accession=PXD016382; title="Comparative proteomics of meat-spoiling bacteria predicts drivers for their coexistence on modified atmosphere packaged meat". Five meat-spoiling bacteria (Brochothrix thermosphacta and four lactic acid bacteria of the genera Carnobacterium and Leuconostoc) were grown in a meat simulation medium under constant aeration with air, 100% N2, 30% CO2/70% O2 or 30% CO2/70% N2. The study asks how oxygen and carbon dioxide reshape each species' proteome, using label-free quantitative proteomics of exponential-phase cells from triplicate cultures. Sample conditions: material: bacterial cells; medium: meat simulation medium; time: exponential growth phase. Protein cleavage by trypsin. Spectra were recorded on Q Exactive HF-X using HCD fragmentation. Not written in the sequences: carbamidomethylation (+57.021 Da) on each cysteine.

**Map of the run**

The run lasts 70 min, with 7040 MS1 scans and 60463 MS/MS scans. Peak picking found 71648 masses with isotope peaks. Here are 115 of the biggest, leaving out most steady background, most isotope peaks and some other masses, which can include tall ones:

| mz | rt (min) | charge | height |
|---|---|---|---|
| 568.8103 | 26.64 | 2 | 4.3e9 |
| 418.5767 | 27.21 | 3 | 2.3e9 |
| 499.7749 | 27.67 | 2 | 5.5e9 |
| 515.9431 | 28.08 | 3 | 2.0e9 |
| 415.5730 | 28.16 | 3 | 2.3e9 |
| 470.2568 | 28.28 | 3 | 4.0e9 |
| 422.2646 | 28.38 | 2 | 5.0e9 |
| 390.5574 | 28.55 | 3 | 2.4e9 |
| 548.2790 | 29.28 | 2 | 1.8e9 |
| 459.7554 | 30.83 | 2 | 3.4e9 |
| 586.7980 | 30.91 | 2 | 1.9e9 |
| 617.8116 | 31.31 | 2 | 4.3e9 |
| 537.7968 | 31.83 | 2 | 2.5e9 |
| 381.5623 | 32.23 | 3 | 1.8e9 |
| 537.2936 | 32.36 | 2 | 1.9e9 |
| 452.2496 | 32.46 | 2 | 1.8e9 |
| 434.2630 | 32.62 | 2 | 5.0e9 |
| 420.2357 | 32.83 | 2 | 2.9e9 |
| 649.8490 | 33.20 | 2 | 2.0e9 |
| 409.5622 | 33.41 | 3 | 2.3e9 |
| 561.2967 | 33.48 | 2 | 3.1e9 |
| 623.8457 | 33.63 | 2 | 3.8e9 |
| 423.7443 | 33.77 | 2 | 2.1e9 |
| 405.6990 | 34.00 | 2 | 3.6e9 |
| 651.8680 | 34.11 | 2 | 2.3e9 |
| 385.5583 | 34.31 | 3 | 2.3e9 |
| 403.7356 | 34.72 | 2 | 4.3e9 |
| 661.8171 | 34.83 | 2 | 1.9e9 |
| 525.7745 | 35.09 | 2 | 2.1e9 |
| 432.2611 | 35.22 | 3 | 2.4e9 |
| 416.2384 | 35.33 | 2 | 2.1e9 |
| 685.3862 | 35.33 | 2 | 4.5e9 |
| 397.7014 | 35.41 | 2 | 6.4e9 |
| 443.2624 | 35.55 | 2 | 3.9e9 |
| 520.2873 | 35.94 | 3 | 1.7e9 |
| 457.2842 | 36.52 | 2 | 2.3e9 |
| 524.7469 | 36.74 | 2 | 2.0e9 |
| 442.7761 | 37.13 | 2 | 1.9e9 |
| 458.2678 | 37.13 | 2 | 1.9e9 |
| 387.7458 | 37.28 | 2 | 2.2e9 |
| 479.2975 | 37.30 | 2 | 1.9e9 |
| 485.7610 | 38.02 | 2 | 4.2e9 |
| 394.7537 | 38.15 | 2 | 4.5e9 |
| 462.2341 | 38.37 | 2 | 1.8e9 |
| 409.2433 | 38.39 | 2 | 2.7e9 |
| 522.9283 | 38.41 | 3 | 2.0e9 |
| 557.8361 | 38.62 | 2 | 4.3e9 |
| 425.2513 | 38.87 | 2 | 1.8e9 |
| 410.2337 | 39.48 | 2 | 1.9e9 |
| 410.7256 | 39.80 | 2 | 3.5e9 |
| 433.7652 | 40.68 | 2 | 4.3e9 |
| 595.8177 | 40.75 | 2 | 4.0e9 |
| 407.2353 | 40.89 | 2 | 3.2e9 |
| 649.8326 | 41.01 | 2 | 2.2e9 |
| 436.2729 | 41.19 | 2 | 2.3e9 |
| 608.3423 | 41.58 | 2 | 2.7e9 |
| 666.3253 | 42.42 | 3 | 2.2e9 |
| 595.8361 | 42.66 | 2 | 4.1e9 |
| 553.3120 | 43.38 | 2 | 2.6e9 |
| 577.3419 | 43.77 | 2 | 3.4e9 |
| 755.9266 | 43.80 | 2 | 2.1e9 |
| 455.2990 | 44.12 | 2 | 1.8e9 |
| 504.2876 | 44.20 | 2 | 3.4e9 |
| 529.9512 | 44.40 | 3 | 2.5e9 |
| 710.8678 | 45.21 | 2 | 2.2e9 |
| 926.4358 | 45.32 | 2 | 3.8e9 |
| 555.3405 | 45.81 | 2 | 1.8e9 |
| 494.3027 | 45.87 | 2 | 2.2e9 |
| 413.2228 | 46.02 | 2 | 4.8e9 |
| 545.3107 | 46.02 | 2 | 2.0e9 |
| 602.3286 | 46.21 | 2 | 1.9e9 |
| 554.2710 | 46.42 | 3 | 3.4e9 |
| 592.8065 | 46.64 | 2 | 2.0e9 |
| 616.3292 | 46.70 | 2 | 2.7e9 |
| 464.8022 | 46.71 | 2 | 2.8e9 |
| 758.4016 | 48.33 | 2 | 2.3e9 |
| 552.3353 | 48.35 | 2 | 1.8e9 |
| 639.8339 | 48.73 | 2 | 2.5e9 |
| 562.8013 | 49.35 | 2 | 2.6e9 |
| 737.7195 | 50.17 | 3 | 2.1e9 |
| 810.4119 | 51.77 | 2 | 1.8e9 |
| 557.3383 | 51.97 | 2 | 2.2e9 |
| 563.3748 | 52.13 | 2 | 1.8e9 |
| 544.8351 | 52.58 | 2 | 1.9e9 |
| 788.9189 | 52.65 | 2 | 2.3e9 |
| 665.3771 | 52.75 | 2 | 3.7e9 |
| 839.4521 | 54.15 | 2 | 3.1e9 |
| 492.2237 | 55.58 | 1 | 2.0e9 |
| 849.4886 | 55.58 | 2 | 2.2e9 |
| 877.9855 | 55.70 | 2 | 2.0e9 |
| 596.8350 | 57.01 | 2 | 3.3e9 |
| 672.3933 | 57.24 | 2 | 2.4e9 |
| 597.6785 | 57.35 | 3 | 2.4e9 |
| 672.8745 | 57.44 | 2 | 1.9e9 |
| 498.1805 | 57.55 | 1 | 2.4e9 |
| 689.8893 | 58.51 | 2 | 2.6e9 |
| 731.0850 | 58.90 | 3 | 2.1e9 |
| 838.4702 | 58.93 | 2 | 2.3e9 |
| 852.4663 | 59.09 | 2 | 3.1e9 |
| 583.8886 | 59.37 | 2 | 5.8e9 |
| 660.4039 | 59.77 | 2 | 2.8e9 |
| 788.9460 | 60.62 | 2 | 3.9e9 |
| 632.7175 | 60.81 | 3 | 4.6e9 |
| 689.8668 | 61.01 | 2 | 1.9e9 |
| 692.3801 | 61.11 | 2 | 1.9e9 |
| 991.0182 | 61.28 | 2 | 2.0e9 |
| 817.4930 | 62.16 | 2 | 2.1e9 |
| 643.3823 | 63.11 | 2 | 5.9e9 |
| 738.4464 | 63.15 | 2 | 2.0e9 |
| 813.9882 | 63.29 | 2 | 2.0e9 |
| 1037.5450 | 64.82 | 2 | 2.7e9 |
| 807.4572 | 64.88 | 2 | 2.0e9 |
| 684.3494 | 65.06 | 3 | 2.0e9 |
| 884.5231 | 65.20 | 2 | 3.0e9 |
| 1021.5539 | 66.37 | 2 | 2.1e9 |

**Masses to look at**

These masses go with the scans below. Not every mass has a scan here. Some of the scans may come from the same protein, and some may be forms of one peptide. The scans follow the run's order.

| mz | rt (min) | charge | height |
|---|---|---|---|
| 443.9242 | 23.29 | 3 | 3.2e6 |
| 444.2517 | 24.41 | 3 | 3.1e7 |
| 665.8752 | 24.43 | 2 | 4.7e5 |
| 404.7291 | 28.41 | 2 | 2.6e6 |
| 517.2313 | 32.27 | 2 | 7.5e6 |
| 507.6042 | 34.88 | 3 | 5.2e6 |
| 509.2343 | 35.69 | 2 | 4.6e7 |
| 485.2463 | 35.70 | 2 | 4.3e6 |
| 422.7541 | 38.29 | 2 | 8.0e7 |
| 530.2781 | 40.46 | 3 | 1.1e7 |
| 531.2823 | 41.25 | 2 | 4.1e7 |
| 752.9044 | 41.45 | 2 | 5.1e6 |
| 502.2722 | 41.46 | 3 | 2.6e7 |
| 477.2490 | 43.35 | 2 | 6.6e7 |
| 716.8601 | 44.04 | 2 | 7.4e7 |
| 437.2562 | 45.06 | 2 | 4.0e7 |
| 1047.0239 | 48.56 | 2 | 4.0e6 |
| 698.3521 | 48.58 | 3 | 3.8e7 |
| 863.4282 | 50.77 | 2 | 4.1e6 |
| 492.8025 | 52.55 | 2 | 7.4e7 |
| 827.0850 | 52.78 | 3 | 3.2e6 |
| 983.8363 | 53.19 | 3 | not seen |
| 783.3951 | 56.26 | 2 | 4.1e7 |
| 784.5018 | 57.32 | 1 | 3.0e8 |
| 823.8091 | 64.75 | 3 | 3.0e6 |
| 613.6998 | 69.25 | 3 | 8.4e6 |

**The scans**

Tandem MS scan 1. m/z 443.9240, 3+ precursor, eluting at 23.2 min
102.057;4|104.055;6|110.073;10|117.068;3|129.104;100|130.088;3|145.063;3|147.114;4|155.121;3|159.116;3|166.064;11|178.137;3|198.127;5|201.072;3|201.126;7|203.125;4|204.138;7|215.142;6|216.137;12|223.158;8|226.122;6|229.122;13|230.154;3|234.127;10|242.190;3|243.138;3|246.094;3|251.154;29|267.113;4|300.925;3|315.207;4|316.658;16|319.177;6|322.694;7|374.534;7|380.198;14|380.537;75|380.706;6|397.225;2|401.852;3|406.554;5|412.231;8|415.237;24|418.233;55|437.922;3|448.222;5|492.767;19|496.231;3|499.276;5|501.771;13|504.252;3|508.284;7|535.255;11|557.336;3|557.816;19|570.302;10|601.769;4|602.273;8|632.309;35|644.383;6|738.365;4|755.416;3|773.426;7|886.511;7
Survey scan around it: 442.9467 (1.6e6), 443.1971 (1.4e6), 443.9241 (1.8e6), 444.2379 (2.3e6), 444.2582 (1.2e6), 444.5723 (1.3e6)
Assigned peaks: y1-H2O+ (129.104), y4+ (415.237), y10++ (557.816), b2+ (216.137), y7+ (773.426), y8+ (886.511), y6++ (322.694), y9++ (508.284), y2+ (204.138), y6+ (644.383), y9-H2O++ (499.276), b2-H2O+ (198.127), E immonium (102.057), b3+ (315.207), y1+ (147.114), y1-NH3+ (130.088), y7-H2O+ (755.416), b5+ (557.336), precursor-H2O+++ (437.922), y4-H2O+ (397.225)
Peptide: SKVEIETKPNGK
Match confidence: secure, 99%

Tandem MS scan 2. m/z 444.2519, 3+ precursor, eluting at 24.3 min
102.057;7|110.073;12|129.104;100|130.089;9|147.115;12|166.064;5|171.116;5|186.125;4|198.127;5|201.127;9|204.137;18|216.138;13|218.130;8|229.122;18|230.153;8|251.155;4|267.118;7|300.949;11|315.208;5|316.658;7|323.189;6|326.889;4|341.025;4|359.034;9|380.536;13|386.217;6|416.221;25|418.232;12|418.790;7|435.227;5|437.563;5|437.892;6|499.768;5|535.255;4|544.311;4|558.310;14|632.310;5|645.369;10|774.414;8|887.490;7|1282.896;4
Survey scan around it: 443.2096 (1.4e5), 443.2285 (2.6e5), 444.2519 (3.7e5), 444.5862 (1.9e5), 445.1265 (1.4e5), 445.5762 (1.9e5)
Compared with scan 1, the neutral mass is about 0.98 Da heavier. Shared peaks include scan 1's b2+, b3+, y1+ and y2+. Moved by the same mass, divided by the ion's charge: that scan's y4+ to 416.221, y6+ to 645.369, y6++ to 323.189, y7+ to 774.414, y8+ to 887.490.
Assigned peaks: y1-H2O+ (129.104), y4+ (416.221), y2+ (204.137), y10++ (558.310), b2+ (216.138), y1+ (147.115), y6+ (645.369), y1-NH3+ (130.089), y7+ (774.414), E immonium (102.057), y8+ (887.490), y6++ (323.189), y9-H2O++ (499.768), b2-H2O+ (198.127), b3+ (315.208), y5+ (544.311), y2-H2O+ (186.125)
Peptide: SKVEIETKPN(deam)GK
Match confidence: secure, 98%

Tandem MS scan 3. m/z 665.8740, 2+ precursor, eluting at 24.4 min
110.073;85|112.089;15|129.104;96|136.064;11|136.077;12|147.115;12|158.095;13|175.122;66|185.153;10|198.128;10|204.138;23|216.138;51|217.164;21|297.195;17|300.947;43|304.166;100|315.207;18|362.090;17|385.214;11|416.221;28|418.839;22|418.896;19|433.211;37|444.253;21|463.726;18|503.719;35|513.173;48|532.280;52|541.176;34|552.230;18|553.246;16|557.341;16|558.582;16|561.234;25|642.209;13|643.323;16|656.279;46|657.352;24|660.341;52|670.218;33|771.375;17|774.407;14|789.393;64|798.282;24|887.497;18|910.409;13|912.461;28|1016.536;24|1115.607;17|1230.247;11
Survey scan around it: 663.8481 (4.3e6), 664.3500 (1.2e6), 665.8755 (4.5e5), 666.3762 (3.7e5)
Same neutral mass as scan 2, at another charge and at about the same time. The peaks in common include that scan's b2+, b3+, y1+, y2+, y4+, y7+ and y8+.
Assigned peaks: y1-H2O+ (129.104), b2+ (216.138), y4+ (416.221), precursor-NH3++ (657.352), y9+ (1016.536), y2+ (204.138), b4+ (444.253), b3+ (315.207), y8+ (887.497), y10+ (1115.607), b3-H2O+ (297.195), b5+ (557.341), y7+ (774.407), y1+ (147.115), b7-H2O++ (385.214), b2-H2O+ (198.128)
Peptide: SKVEIETKPN(deam)GK
Match confidence: probable, 90%

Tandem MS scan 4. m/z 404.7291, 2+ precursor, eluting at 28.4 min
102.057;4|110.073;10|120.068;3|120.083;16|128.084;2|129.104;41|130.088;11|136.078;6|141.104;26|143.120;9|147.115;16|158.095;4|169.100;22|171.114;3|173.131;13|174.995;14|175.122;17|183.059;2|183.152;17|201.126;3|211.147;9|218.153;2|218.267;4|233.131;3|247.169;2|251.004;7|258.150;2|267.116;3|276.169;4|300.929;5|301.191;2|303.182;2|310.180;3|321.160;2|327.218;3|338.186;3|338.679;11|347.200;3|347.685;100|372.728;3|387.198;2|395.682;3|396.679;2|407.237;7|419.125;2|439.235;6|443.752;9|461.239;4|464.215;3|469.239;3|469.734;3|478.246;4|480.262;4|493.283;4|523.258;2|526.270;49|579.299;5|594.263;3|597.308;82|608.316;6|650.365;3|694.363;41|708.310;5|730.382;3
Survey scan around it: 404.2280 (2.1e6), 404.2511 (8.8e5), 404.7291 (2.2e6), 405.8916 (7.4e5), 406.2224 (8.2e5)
Assigned peaks: y6++ (347.685), y5+ (597.308), y4+ (526.270), y6+ (694.363), internal PA-CO (141.104), internal PA (169.100), y1+ (175.122), a2+ (183.152), y6-H2O++ (338.679), b2+ (211.147), Y immonium (136.078), y3+ (439.235), y5-H2O+ (579.299), y1-NH3+ (158.095), y2+ (338.186), y2-NH3+ (321.160)
Peptide: LPASTYR isolated at M+1
Match confidence: secure, 99%

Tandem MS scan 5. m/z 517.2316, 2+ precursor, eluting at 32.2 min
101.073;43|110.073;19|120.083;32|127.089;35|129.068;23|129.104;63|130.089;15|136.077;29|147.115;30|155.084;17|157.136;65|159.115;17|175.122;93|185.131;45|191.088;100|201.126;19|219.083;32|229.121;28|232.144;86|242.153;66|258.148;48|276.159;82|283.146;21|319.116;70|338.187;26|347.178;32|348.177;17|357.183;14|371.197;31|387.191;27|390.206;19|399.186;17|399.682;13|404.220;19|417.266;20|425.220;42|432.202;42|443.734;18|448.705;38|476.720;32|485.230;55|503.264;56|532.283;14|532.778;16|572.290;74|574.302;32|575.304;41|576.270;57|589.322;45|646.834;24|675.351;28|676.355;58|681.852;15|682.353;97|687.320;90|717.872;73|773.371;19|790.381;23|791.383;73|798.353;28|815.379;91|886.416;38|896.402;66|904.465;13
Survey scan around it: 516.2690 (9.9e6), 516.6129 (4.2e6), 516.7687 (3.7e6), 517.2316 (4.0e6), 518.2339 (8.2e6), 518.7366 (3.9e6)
Assigned peaks: a2+ (191.088), y1+ (175.122), y6+ (815.379), y5+ (687.320), y4+ (572.290), precursor-CH4SO++ (485.230), Q immonium (101.073), y3+ (425.220), y7+ (886.416), b2+ (219.083), F immonium (120.083), Y immonium (136.077), y6-NH3+ (798.353), y2+ (338.187), b3-CH4SO+ (283.146), b2-CH4SO+ (155.084), y6-H2O++ (399.186), y6-NH3++ (399.682)
Peptide: M(ox)AQDFSYR
Match confidence: secure, 99%
Likely co-fragmented peptide: GALDTAGVDGR, charge 2, m/z 516.27; its peaks: b2+ (129.068), y2+ (232.144), b3+ (242.153), b4+ (357.183), y5+ (503.264), y6+ (574.302), y7+ (675.351), y8+ (790.381)

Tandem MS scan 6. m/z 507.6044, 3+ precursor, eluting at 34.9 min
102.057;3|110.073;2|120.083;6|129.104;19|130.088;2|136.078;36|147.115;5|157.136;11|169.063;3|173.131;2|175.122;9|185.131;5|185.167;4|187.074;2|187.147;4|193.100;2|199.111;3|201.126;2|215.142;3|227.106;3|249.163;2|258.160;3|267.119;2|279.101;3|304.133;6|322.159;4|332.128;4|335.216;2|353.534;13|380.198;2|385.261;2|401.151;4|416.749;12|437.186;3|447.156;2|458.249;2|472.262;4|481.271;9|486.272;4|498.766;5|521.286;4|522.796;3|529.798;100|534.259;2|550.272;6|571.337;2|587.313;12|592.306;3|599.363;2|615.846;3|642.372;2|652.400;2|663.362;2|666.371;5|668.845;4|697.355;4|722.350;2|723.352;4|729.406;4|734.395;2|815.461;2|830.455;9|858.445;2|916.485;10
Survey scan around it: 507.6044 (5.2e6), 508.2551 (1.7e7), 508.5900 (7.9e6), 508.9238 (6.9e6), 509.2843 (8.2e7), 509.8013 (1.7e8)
Assigned peaks: y1+ (175.122), y4+ (550.272), y2+ (322.159), b9++ (486.272), y2-CH4SO+ (258.160), y3+ (437.186), b8+ (858.445), y6+ (734.395), y5+ (663.362), a2+ (173.131), b2+ (201.126), y5-CH4SO+ (599.363)
Peptide: LSDKQSQAILDM(ox)R
Match confidence: probable, 90%

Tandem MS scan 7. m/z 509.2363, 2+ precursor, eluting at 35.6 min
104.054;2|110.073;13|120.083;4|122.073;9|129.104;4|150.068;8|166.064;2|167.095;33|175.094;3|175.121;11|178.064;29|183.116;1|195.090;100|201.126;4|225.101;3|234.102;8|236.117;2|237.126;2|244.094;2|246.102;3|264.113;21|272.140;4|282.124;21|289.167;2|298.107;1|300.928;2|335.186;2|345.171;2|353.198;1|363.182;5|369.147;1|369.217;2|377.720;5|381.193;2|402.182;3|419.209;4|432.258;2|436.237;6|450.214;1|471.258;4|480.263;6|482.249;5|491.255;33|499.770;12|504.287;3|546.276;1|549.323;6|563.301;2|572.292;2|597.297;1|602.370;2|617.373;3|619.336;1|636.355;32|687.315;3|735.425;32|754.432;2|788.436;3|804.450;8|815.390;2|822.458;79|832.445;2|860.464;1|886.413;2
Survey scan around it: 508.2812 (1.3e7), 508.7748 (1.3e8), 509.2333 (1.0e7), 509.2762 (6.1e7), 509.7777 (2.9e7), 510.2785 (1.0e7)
Against scan 5, this peptide measures about 15.99 Da lighter. Shared peaks include that scan's y1+, y4+, y5+ and y7+.
Assigned peaks: y1+ (175.121), F immonium (120.083), y5+ (687.315), y7+ (886.413), M immonium (104.054), y4+ (572.292)
Peptide: MAQDFSYR
Match confidence: probable, 90%

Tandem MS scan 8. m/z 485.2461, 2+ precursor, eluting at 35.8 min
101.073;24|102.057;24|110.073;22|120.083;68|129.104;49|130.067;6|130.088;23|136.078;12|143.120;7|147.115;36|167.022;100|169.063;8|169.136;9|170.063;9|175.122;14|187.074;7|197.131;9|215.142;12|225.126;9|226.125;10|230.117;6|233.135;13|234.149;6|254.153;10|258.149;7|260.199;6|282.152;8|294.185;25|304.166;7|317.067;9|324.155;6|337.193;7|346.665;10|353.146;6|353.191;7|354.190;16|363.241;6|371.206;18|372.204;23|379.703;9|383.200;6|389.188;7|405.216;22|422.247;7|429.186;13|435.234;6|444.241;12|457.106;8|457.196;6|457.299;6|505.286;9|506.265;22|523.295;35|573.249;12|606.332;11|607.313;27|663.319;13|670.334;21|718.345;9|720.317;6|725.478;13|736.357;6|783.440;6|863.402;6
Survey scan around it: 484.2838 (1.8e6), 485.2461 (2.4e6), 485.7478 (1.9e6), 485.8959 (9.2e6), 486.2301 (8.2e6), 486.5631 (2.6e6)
Assigned peaks: F immonium (120.083), y1-H2O+ (129.104), y1+ (147.115), y4+ (523.295), y2+ (294.185), Q immonium (101.073), a1+ (102.057), y1-NH3+ (130.088), y4-NH3+ (506.265), y3-NH3+ (405.216), y5+ (670.334), b4-H2O+ (429.186), y5-CH4SO+ (606.332), y4-H2O+ (505.286), b3-H2O+ (282.152), b2-H2O+ (169.063), b2+ (187.074), y3+ (422.247), b4-CH4SO+ (383.200)
Peptide: EGLM(ox)TQFK
Match confidence: secure, 99%

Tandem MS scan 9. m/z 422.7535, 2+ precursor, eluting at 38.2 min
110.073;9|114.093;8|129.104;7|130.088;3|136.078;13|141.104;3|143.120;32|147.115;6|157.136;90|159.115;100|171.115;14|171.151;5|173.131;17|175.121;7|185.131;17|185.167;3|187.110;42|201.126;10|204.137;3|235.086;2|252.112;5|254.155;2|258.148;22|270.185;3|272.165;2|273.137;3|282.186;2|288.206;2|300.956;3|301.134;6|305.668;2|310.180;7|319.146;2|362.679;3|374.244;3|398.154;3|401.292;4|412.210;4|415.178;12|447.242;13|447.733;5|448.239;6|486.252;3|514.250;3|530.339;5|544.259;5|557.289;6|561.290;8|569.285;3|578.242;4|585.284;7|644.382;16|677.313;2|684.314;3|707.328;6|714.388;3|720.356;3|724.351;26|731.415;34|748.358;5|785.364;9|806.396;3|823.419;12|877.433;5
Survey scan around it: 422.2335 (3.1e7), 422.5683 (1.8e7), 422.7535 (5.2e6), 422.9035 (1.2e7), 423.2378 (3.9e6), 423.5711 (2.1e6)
Assigned peaks: y6+ (731.415), a2+ (173.131), y5+ (644.382), b2+ (201.126), y1+ (175.121), y4+ (530.339), y3+ (401.292), y6-NH3+ (714.388), y2+ (288.206)
Peptide: ISNELLR
Match confidence: secure, 99%
Likely co-fragmented peptide: ALSVAVYNHYK, charge 3, m/z 422.23; its peaks: y1+ (147.115), b2+ (185.131), b3+ (272.165), y2+ (310.180), y3+ (447.242), y5+ (724.351), y6+ (823.419)

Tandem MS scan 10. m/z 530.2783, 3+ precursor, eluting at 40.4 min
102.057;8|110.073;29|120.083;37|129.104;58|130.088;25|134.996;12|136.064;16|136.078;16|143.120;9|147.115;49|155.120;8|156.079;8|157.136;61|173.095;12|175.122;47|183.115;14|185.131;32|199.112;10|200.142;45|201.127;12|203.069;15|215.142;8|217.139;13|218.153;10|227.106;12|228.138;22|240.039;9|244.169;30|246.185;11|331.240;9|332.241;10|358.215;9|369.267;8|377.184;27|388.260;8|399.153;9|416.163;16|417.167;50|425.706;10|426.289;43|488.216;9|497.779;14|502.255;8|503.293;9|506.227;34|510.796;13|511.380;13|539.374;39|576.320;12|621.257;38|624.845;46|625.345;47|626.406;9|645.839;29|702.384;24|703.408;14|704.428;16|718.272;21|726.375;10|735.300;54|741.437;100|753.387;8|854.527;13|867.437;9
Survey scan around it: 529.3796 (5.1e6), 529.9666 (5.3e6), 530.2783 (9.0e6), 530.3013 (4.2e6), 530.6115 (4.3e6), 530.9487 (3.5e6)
Assigned peaks: b7+ (741.437), y6+ (735.300), y1+ (175.122), b4+ (426.289), b5+ (539.374), y5+ (621.257), y4+ (506.227), y3+ (377.184), y6-NH3+ (718.272), b8+ (854.527), a5+ (511.380), b6+ (626.406), y4-H2O+ (488.216), b3+ (369.267), E immonium (102.057)
Peptide: RIVGISDLNDESDR
Match confidence: secure, 99%

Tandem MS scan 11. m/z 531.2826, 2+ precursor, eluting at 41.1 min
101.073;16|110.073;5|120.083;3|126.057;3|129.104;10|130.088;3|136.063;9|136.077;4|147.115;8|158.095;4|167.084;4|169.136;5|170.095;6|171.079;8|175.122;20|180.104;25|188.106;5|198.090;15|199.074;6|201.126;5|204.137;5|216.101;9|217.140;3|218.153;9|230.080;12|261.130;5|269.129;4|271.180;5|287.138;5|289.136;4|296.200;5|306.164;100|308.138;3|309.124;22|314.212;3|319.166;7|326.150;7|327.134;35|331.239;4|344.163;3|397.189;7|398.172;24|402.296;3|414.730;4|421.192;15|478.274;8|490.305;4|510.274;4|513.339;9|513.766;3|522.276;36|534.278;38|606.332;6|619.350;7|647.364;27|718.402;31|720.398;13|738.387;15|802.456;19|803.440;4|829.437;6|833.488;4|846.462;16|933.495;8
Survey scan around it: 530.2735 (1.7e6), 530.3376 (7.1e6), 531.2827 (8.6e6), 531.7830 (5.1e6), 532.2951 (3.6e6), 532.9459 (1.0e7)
Assigned peaks: y2+ (306.164), y4+ (534.278), precursor-H2O++ (522.276), b3-NH3+ (327.134), y6+ (718.402), y5+ (647.364), b4-NH3+ (398.172), y1+ (175.122), a1+ (101.073), y7+ (846.462), b7-H2O+ (738.387), y3+ (421.192), b2-H2O+ (198.090), b2+ (216.101), y8+ (933.495), b4-H2O+ (397.189), b3-H2O+ (326.150), y7-NH3+ (829.437), b2-NH3+ (199.074), internal SQA (287.138), a2+ (188.106), b5-H2O+ (510.274), y1-NH3+ (158.095), y2-NH3+ (289.136), y7-H2O++ (414.730), internal SQA-H2O (269.129), b3+ (344.163)
Peptide: QSQAILDMR
Match confidence: secure, 99%

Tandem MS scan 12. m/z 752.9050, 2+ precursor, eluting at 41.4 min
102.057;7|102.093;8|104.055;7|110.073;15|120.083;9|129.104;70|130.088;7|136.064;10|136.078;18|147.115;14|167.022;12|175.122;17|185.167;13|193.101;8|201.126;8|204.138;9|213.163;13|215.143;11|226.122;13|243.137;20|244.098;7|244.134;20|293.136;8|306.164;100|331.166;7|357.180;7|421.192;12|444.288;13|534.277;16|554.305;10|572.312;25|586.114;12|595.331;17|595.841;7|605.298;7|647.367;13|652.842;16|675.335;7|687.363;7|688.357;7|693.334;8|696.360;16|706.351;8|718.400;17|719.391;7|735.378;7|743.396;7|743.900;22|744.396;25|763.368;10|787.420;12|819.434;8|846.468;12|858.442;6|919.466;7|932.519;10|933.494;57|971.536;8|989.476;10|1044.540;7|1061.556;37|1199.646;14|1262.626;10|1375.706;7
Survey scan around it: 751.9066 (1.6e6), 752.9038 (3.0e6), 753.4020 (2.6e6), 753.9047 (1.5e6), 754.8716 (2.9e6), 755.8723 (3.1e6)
Against scan 6, the neutral mass is about 16.00 Da lighter. The peaks in common include that scan's b2+, b8+ and y1+. Moved by the same mass: scan 6's y2+ to 306.164, y3+ to 421.192, y4+ to 534.277, y5+ to 647.367, y6+ to 718.400.
Assigned peaks: y2+ (306.164), y8+ (933.494), y9+ (1061.556), precursor-NH3++ (744.396), b5+ (572.312), precursor-H2O++ (743.900), internal DK (244.134), y1+ (175.122), y10++ (595.331), y6+ (718.400), y11++ (652.842), y4+ (534.277), y12++ (696.360), b11+ (1199.646), y5+ (647.367), y7+ (846.468), y3+ (421.192), b5-H2O+ (554.305), b9+ (971.536), b2+ (201.126), M immonium (104.055), internal SDK (331.166), b8+ (858.442)
Peptide: LSDKQSQAILDMR
Match confidence: secure, 99%

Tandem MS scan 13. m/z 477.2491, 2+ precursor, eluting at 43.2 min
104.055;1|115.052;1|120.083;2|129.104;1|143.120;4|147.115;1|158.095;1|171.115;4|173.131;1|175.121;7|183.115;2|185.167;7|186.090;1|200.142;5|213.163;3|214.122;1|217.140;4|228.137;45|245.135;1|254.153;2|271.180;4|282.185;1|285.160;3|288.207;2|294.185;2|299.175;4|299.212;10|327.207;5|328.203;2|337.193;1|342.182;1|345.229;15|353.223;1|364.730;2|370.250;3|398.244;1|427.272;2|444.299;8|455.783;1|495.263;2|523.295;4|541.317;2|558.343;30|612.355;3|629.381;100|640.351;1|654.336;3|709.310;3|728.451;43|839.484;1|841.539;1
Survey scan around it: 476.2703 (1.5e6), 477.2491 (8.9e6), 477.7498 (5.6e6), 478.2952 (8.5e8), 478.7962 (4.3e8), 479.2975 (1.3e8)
Against scan 8, this peptide measures about 15.99 Da lighter. The peaks in common include that scan's y1+, y2+ and y4+. Shifted by that mass: scan 8's y5+ to 654.336.
Assigned peaks: y4+ (523.295), y5+ (654.336), y2+ (294.185), F immonium (120.083), M immonium (104.055), y1+ (147.115)
Peptide: EGLMTQFK
Match confidence: probable, 90%

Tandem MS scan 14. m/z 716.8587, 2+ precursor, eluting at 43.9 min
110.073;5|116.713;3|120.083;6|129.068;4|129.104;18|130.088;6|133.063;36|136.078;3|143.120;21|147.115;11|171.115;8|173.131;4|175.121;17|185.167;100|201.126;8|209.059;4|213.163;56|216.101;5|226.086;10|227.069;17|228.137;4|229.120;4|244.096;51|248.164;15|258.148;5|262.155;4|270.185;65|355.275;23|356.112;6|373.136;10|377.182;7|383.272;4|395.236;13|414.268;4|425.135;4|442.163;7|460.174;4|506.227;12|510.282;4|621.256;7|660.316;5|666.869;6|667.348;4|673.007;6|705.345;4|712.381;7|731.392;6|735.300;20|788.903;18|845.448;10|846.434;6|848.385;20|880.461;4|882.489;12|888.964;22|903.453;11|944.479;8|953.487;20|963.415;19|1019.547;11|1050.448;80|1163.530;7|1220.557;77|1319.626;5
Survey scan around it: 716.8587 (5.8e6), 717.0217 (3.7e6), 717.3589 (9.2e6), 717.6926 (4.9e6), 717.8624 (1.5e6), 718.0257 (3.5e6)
Compared with scan 10, the neutral mass is about 156.11 Da lighter. The peaks in common include scan 10's y1+, y3+, y4+, y5+ and y6+. Moved by the same mass: scan 10's b3+ to 213.163 (b2+ here), b4+ to 270.185 (b3+ here), b5+ to 383.272 (b4+ here).
Assigned peaks: a2+ (185.167), y9+ (1050.448), y11+ (1220.557), b3+ (270.185), b2+ (213.163), a4+ (355.275), internal GI-CO (143.120), y7+ (848.385), y6+ (735.300), y8+ (963.415), y1+ (175.121), y4+ (506.227), internal GI (171.115), internal IS (201.126), y5+ (621.256), y10+ (1163.530), y3+ (377.182), y12++ (660.316), internal GIS (258.148), y12+ (1319.626), internal IS-CO (173.131), internal DL (229.120), b4+ (383.272), internal LN (228.137)
Peptide: IVGISDLNDESDR
Match confidence: secure, 99%

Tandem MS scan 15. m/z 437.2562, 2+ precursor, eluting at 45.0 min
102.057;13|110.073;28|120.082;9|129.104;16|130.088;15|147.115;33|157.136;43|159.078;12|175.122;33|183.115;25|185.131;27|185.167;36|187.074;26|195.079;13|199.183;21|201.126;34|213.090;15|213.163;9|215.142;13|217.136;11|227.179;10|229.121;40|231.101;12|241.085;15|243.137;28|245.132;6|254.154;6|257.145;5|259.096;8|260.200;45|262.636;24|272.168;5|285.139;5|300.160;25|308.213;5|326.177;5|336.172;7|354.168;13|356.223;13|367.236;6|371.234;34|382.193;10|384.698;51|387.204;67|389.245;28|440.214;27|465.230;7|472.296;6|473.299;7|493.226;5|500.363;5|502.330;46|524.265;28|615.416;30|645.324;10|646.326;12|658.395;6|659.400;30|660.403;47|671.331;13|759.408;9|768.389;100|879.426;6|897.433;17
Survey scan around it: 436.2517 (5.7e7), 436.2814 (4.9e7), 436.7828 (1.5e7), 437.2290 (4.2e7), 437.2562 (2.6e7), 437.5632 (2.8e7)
Assigned peaks: y4+ (502.330), y2+ (260.200), y3-H2O+ (371.234), y1+ (147.115), y5+ (615.416), y3+ (389.245), y1-H2O+ (129.104), b2-H2O+ (241.085), y1-NH3+ (130.088), b3-H2O+ (354.168), internal ELL (356.223), a1+ (102.057), a2+ (231.101), b2+ (259.096), y5++ (308.213)
Peptide: EELLEIK
Match confidence: secure, 99%

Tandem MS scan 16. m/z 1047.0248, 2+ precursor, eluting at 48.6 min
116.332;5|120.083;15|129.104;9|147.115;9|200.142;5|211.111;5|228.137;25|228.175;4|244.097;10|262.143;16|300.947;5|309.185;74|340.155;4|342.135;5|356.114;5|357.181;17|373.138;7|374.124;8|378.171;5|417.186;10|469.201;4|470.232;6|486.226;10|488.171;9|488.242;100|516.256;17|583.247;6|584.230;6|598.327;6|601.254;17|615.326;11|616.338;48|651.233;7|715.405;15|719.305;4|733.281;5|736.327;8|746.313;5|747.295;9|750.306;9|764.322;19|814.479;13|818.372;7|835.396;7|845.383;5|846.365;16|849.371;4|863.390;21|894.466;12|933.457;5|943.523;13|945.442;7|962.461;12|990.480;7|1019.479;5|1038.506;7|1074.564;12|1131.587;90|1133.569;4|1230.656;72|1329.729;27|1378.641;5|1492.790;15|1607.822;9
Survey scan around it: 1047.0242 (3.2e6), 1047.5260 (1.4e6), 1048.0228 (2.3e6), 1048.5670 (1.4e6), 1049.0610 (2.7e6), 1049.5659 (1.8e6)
Assigned peaks: y4+ (488.242), y10+ (1131.587), y11+ (1230.656), y5+ (616.338), y12+ (1329.729), b2+ (228.137), b7+ (863.390), b6+ (764.322), b3+ (357.181), b5+ (601.254), y2+ (262.143), b7-NH3+ (846.365), y6+ (715.405), y13+ (1492.790), y8+ (943.523), y7+ (814.479), y9+ (1074.564), b8+ (962.461), internal NE (244.097), b4+ (486.226), internal VGME (417.186), b6-NH3+ (747.295), y14+ (1607.822), y1+ (147.115), internal NEED (488.171), y1-H2O+ (129.104), a6+ (736.327), internal EED (374.124), internal NEE (373.138), y17++ (990.480), a7+ (835.396), precursor-NH3++ (1038.506), b5-NH3+ (584.230), b5-H2O+ (583.247), y4-H2O+ (470.232), y5-H2O+ (598.327), y16++ (933.457), internal PED (342.135), b6-H2O+ (746.313), internal DYV (378.171), b7-H2O+ (845.383), a2+ (200.142), internal EED-H2O (356.114), b12+ (1378.641), b2-NH3+ (211.111), b9+ (1019.479), b4-NH3+ (469.201), b3-NH3+ (340.155), internal VK (228.175)
Peptide: LNEEDYVVGMEVVKPEDK
Match confidence: secure, 99%

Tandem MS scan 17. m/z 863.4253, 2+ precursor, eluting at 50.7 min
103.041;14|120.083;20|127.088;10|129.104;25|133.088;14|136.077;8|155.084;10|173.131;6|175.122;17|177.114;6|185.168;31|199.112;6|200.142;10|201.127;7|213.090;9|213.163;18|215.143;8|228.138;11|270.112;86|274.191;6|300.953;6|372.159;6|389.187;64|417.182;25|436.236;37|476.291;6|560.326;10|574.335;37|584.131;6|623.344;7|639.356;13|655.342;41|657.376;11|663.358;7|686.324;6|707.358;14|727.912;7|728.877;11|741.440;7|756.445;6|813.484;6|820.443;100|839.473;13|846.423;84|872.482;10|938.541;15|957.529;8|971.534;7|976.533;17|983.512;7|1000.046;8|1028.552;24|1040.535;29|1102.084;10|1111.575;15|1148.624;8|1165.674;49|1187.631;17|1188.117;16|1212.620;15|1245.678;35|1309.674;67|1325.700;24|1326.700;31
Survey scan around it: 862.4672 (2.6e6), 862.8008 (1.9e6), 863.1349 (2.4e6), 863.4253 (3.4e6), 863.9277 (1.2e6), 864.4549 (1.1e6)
Assigned peaks: y8+ (820.443), b3+ (270.112), y13+ (1309.674), a4+ (389.187), y13++ (655.342), y13-CH4SO+ (1245.678), y10+ (1040.535), b4+ (417.182), F immonium (120.083), y10-CH4SO+ (976.533), y1+ (175.122), y12+ (1212.620), y11+ (1111.575), y7+ (707.358), y14++ (728.877), a2+ (127.088), y6+ (560.326), b2+ (155.084), y12-CH4SO+ (1148.624), Y immonium (136.077), y9+ (983.512), y13-CH4SO++ (623.344), b7+ (686.324), y8-CH4SO+ (756.445)
Peptide: GPDFPTAGYIM(ox)GASGIR
Match confidence: probable, 90%

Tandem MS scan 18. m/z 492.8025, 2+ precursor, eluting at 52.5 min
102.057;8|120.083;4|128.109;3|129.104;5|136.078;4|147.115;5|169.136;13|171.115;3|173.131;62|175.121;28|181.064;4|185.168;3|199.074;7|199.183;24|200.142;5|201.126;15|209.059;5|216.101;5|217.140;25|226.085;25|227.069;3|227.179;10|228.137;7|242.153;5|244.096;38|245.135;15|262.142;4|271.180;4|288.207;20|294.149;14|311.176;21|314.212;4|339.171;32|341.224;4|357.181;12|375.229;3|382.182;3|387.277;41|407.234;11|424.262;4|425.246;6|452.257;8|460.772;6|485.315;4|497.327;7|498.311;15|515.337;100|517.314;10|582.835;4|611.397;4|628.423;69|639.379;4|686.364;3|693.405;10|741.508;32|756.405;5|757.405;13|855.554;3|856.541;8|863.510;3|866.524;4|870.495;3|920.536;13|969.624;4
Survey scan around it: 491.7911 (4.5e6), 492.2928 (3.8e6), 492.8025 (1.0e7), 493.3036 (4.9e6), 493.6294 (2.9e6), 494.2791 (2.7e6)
Assigned peaks: y4+ (515.337), y5+ (628.423), y3+ (387.277), b2+ (244.096), y6+ (741.508), b3-H2O+ (339.171), y1+ (175.121), b2-H2O+ (226.085), internal LL-CO (199.183), y2+ (288.207), y4-NH3+ (498.311), b3+ (357.181), internal LL (227.179), a1+ (102.057), b4-H2O+ (452.257), internal NL (228.137), y4-H2O+ (497.327), internal LQ (242.153), internal NL-CO (200.142), a2+ (216.101), internal NLL (341.224), y2-NH3+ (271.180), y5-NH3+ (611.397), y7+ (855.554), b2-NH3+ (227.069)
Peptide: ENLLQVIR
Match confidence: secure, 99%
Likely co-fragmented peptide: SILMLGGIGTM(ox)LKK, charge 3, m/z 493.29; its peaks: y1+ (147.115), b2+ (201.126), b3+ (314.212), y6+ (693.405), y8+ (863.510), y9+ (920.536)

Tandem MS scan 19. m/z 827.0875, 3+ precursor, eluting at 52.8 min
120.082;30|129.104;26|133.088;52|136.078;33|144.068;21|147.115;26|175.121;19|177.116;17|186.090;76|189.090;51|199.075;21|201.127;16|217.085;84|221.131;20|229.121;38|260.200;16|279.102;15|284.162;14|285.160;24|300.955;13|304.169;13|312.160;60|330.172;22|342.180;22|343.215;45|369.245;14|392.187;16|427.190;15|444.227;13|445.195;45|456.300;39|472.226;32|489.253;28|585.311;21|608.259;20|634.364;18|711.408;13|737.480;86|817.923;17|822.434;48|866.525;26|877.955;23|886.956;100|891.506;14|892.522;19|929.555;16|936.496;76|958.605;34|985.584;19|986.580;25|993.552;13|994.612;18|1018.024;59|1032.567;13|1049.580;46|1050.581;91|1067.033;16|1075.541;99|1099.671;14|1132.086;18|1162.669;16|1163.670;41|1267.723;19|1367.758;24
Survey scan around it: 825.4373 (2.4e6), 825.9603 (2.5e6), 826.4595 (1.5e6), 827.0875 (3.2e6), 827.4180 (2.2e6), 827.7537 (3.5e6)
Assigned peaks: y16++ (886.956), y19++ (1075.541), y7+ (737.480), b2+ (217.085), y17++ (936.496), b3-H2O+ (312.160), y18++ (1018.024), a2+ (189.090), y15++ (822.434), b4+ (445.195), y3+ (343.215), y4+ (456.300), internal ID (229.121), Y immonium (136.078), F immonium (120.082), y8+ (866.525), y16-H2O++ (877.955), b3+ (330.172), b2-H2O+ (199.075), b5+ (608.259), y1+ (175.121), y12+ (1267.723), y9+ (994.612), y12++ (634.364), y20++ (1132.086), internal ID-CO (201.127), internal IDY (392.187), y19-NH3++ (1067.033), internal DY (279.102), b4-H2O+ (427.190), y7++ (369.245)
Peptide: DTIDYVENFDGSEKEPAILPAR
Match confidence: secure, 99%

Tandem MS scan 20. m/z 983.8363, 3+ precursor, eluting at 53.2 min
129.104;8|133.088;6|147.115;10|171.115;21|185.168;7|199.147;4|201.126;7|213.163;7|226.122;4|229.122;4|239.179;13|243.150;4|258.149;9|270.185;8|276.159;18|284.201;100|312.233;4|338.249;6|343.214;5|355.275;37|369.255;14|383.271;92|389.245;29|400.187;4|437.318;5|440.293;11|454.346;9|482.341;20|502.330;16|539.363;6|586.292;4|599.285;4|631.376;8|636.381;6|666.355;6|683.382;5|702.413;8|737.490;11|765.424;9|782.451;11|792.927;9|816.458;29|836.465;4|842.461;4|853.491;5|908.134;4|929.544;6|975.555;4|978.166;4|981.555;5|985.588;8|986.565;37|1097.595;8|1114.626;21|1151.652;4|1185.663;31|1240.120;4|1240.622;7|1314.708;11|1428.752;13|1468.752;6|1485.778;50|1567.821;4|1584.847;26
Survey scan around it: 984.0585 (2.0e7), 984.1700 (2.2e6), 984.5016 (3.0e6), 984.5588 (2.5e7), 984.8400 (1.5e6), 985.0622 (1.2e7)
Assigned peaks: y22++ M+1 (1240.622), a2+ (201.126), y3+ (343.214), y22++ (1240.120), b2+ (229.122), b5+ (586.292)
Peptide: DINKDTIDYVENFDGSEKEPAILPAR
Match confidence: uncertain, 60%

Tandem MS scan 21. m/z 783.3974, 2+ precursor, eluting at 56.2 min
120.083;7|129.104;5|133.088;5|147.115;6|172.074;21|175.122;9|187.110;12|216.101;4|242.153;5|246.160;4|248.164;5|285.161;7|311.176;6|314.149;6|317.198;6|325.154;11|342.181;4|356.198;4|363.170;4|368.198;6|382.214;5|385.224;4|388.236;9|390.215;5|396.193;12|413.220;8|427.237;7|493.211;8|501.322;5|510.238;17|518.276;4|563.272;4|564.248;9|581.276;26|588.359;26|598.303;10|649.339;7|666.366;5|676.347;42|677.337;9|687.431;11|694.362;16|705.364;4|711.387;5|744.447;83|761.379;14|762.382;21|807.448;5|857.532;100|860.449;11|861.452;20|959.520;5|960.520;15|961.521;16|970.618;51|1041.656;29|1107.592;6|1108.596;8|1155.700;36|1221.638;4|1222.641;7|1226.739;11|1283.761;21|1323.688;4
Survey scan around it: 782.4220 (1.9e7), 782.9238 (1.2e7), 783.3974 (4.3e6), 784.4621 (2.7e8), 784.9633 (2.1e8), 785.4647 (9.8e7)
Assigned peaks: y11++ (676.347), a2+ (187.110), F immonium (120.083), y1+ (147.115), y2+ (248.164)
Peptide: DVPEDHFIFFATK
Match confidence: favoured, 65%

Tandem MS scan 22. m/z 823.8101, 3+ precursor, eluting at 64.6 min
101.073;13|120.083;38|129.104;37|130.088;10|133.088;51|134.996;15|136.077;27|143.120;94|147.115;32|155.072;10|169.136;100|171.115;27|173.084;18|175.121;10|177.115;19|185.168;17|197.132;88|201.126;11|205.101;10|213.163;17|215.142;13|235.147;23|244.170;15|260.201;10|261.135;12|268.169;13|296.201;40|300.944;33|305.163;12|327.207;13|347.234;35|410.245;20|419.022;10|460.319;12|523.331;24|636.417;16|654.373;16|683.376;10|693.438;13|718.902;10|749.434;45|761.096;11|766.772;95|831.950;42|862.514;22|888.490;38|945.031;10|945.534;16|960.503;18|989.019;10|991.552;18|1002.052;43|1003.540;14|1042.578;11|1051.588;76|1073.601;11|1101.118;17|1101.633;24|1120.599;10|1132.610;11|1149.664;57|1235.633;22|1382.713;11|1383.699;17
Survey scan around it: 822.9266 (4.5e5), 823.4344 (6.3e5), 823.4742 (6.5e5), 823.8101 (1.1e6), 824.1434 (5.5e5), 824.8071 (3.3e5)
Assigned peaks: y21+++ (766.772), a2+ (143.120), y19++ (1051.588), y21++ (1149.664), y7+ (749.434), y18++ (1002.052), y15++ (831.950), internal PVV (296.201), y16++ (888.490), y1-H2O+ (129.104), y3+ (347.234), y1+ (147.115), b2+ (171.115), internal PVVNL (523.331), y11+ (1235.633), y8+ (862.514), internal PVVN (410.245), y9+ (991.552), y20++ (1101.118), internal PVVNLL (636.417), y17++ M+1 (945.534), internal VNL (327.207), b3+ (268.169), b7+ (693.438), y4+ (460.319), y19-H2O++ (1042.578), y2+ (260.201), y10+ (1120.599), y17++ (945.031), y1-NH3+ (130.088)
Peptide: GLPVVNLLGIEKDEEISAMISIK isolated at M+1
Match confidence: secure, 99%

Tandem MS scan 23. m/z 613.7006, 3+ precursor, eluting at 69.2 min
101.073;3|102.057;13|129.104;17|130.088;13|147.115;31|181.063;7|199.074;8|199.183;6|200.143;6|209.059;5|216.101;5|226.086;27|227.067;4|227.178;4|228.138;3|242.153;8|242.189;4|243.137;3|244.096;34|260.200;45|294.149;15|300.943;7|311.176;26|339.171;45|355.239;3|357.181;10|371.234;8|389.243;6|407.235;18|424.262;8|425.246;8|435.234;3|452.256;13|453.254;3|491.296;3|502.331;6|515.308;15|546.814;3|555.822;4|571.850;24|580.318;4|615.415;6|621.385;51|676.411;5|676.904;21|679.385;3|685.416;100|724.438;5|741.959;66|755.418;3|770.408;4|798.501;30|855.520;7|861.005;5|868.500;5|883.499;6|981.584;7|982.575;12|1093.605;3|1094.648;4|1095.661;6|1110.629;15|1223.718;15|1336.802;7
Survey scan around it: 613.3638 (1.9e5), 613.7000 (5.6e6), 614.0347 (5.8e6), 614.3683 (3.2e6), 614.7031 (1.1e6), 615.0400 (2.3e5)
Against scan 15, this peptide measures about 965.58 Da heavier. Shared peaks include that scan's y1+, y2+, y3+, y4+ and y5+.
Assigned peaks: y11++ (685.416), y12++ (741.959), y10++ (621.385), y2+ (260.200), b3-H2O+ (339.171), b2+ (244.096), y1+ (147.115), y13++ (798.501), b2-H2O+ (226.086), y9++ (571.850), y11-NH3++ (676.904), y1-H2O+ (129.104), y8++ (515.308), b4-H2O+ (452.256), a1+ (102.057), y1-NH3+ (130.088), b3+ (357.181), internal LQ (242.153), y3-H2O+ (371.234), y14++ (855.520), internal LL-CO (199.183), y5+ (615.415), internal NL-CO (200.143), y4+ (502.331), y3+ (389.243), y11-H2O++ (676.411), a2+ (216.101), y2-H2O+ (242.189), internal LL (227.178), b5-H2O+ (580.318), b2-NH3+ (227.067), internal NL (228.138), b6-H2O+ (679.385), internal EL (243.137), Q immonium (101.073), internal LLQ (355.239)
Peptide: ENLLQVIREELLEIK
Match confidence: secure, 99%

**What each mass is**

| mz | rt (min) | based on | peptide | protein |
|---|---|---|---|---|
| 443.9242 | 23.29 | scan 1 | SKVEIETKPNGK | gyrA |
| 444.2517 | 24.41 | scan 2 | SKVEIETKPN(deam)GK | gyrA |
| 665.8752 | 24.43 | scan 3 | SKVEIETKPN(deam)GK | gyrA |
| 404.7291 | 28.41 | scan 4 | LPASTYR isolated at M+1 | gyrA |
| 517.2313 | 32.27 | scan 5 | M(ox)AQDFSYR | gyrA |
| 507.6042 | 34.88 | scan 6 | LSDKQSQAILDM(ox)R | gyrA |
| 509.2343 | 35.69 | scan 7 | MAQDFSYR | gyrA |
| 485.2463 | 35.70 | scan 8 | EGLM(ox)TQFK | gyrA |
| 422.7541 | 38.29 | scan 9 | ISNELLR | gyrA |
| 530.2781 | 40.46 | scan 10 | RIVGISDLNDESDR | gyrA |
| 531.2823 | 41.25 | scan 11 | QSQAILDMR | gyrA |
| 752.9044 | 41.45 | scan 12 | LSDKQSQAILDMR | gyrA |
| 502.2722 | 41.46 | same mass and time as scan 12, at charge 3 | LSDKQSQAILDMR | gyrA |
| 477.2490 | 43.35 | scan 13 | EGLMTQFK | gyrA |
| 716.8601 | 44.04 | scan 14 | IVGISDLNDESDR | gyrA |
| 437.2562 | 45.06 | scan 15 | EELLEIK | gyrA |
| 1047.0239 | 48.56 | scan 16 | LNEEDYVVGMEVVKPEDK | gyrA |
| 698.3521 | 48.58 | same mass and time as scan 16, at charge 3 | LNEEDYVVGMEVVKPEDK | gyrA |
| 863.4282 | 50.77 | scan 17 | GPDFPTAGYIM(ox)GASGIR | gyrA |
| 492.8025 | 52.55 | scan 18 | ENLLQVIR | gyrA |
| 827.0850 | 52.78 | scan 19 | DTIDYVENFDGSEKEPAILPAR | gyrA |
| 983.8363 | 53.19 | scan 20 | DINKDTIDYVENFDGSEKEPAILPAR (uncertain) | gyrA, if the peptide is right |
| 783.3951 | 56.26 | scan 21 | DVPEDHFIFFATK (uncertain) | gyrA, if the peptide is right |
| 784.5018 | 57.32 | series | likely a PEG-type polymer or detergent, in a series with steps of C2H4O | - |
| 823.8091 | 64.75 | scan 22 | GLPVVNLLGIEKDEEISAMISIK isolated at M+1 | gyrA |
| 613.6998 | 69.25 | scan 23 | ENLLQVIREELLEIK | gyrA |

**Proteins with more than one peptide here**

- Scans 1, 2, 3, 4, 5, 6, 7, 8, 9, 10, 11, 12, 13, 14, 15, 16, 17, 18, 19, 22 and 23: 16 peptides of DNA gyrase subunit A (gyrA, A0A2X0Q2P5). These scans cover residues 93-100, 131-137, 142-163, 215-231, 245-256, 285-298, 408-428, 462-476, 519-525, 583-605 and 693-710 of its 847 residues. Scans 20 and 21 may belong here too.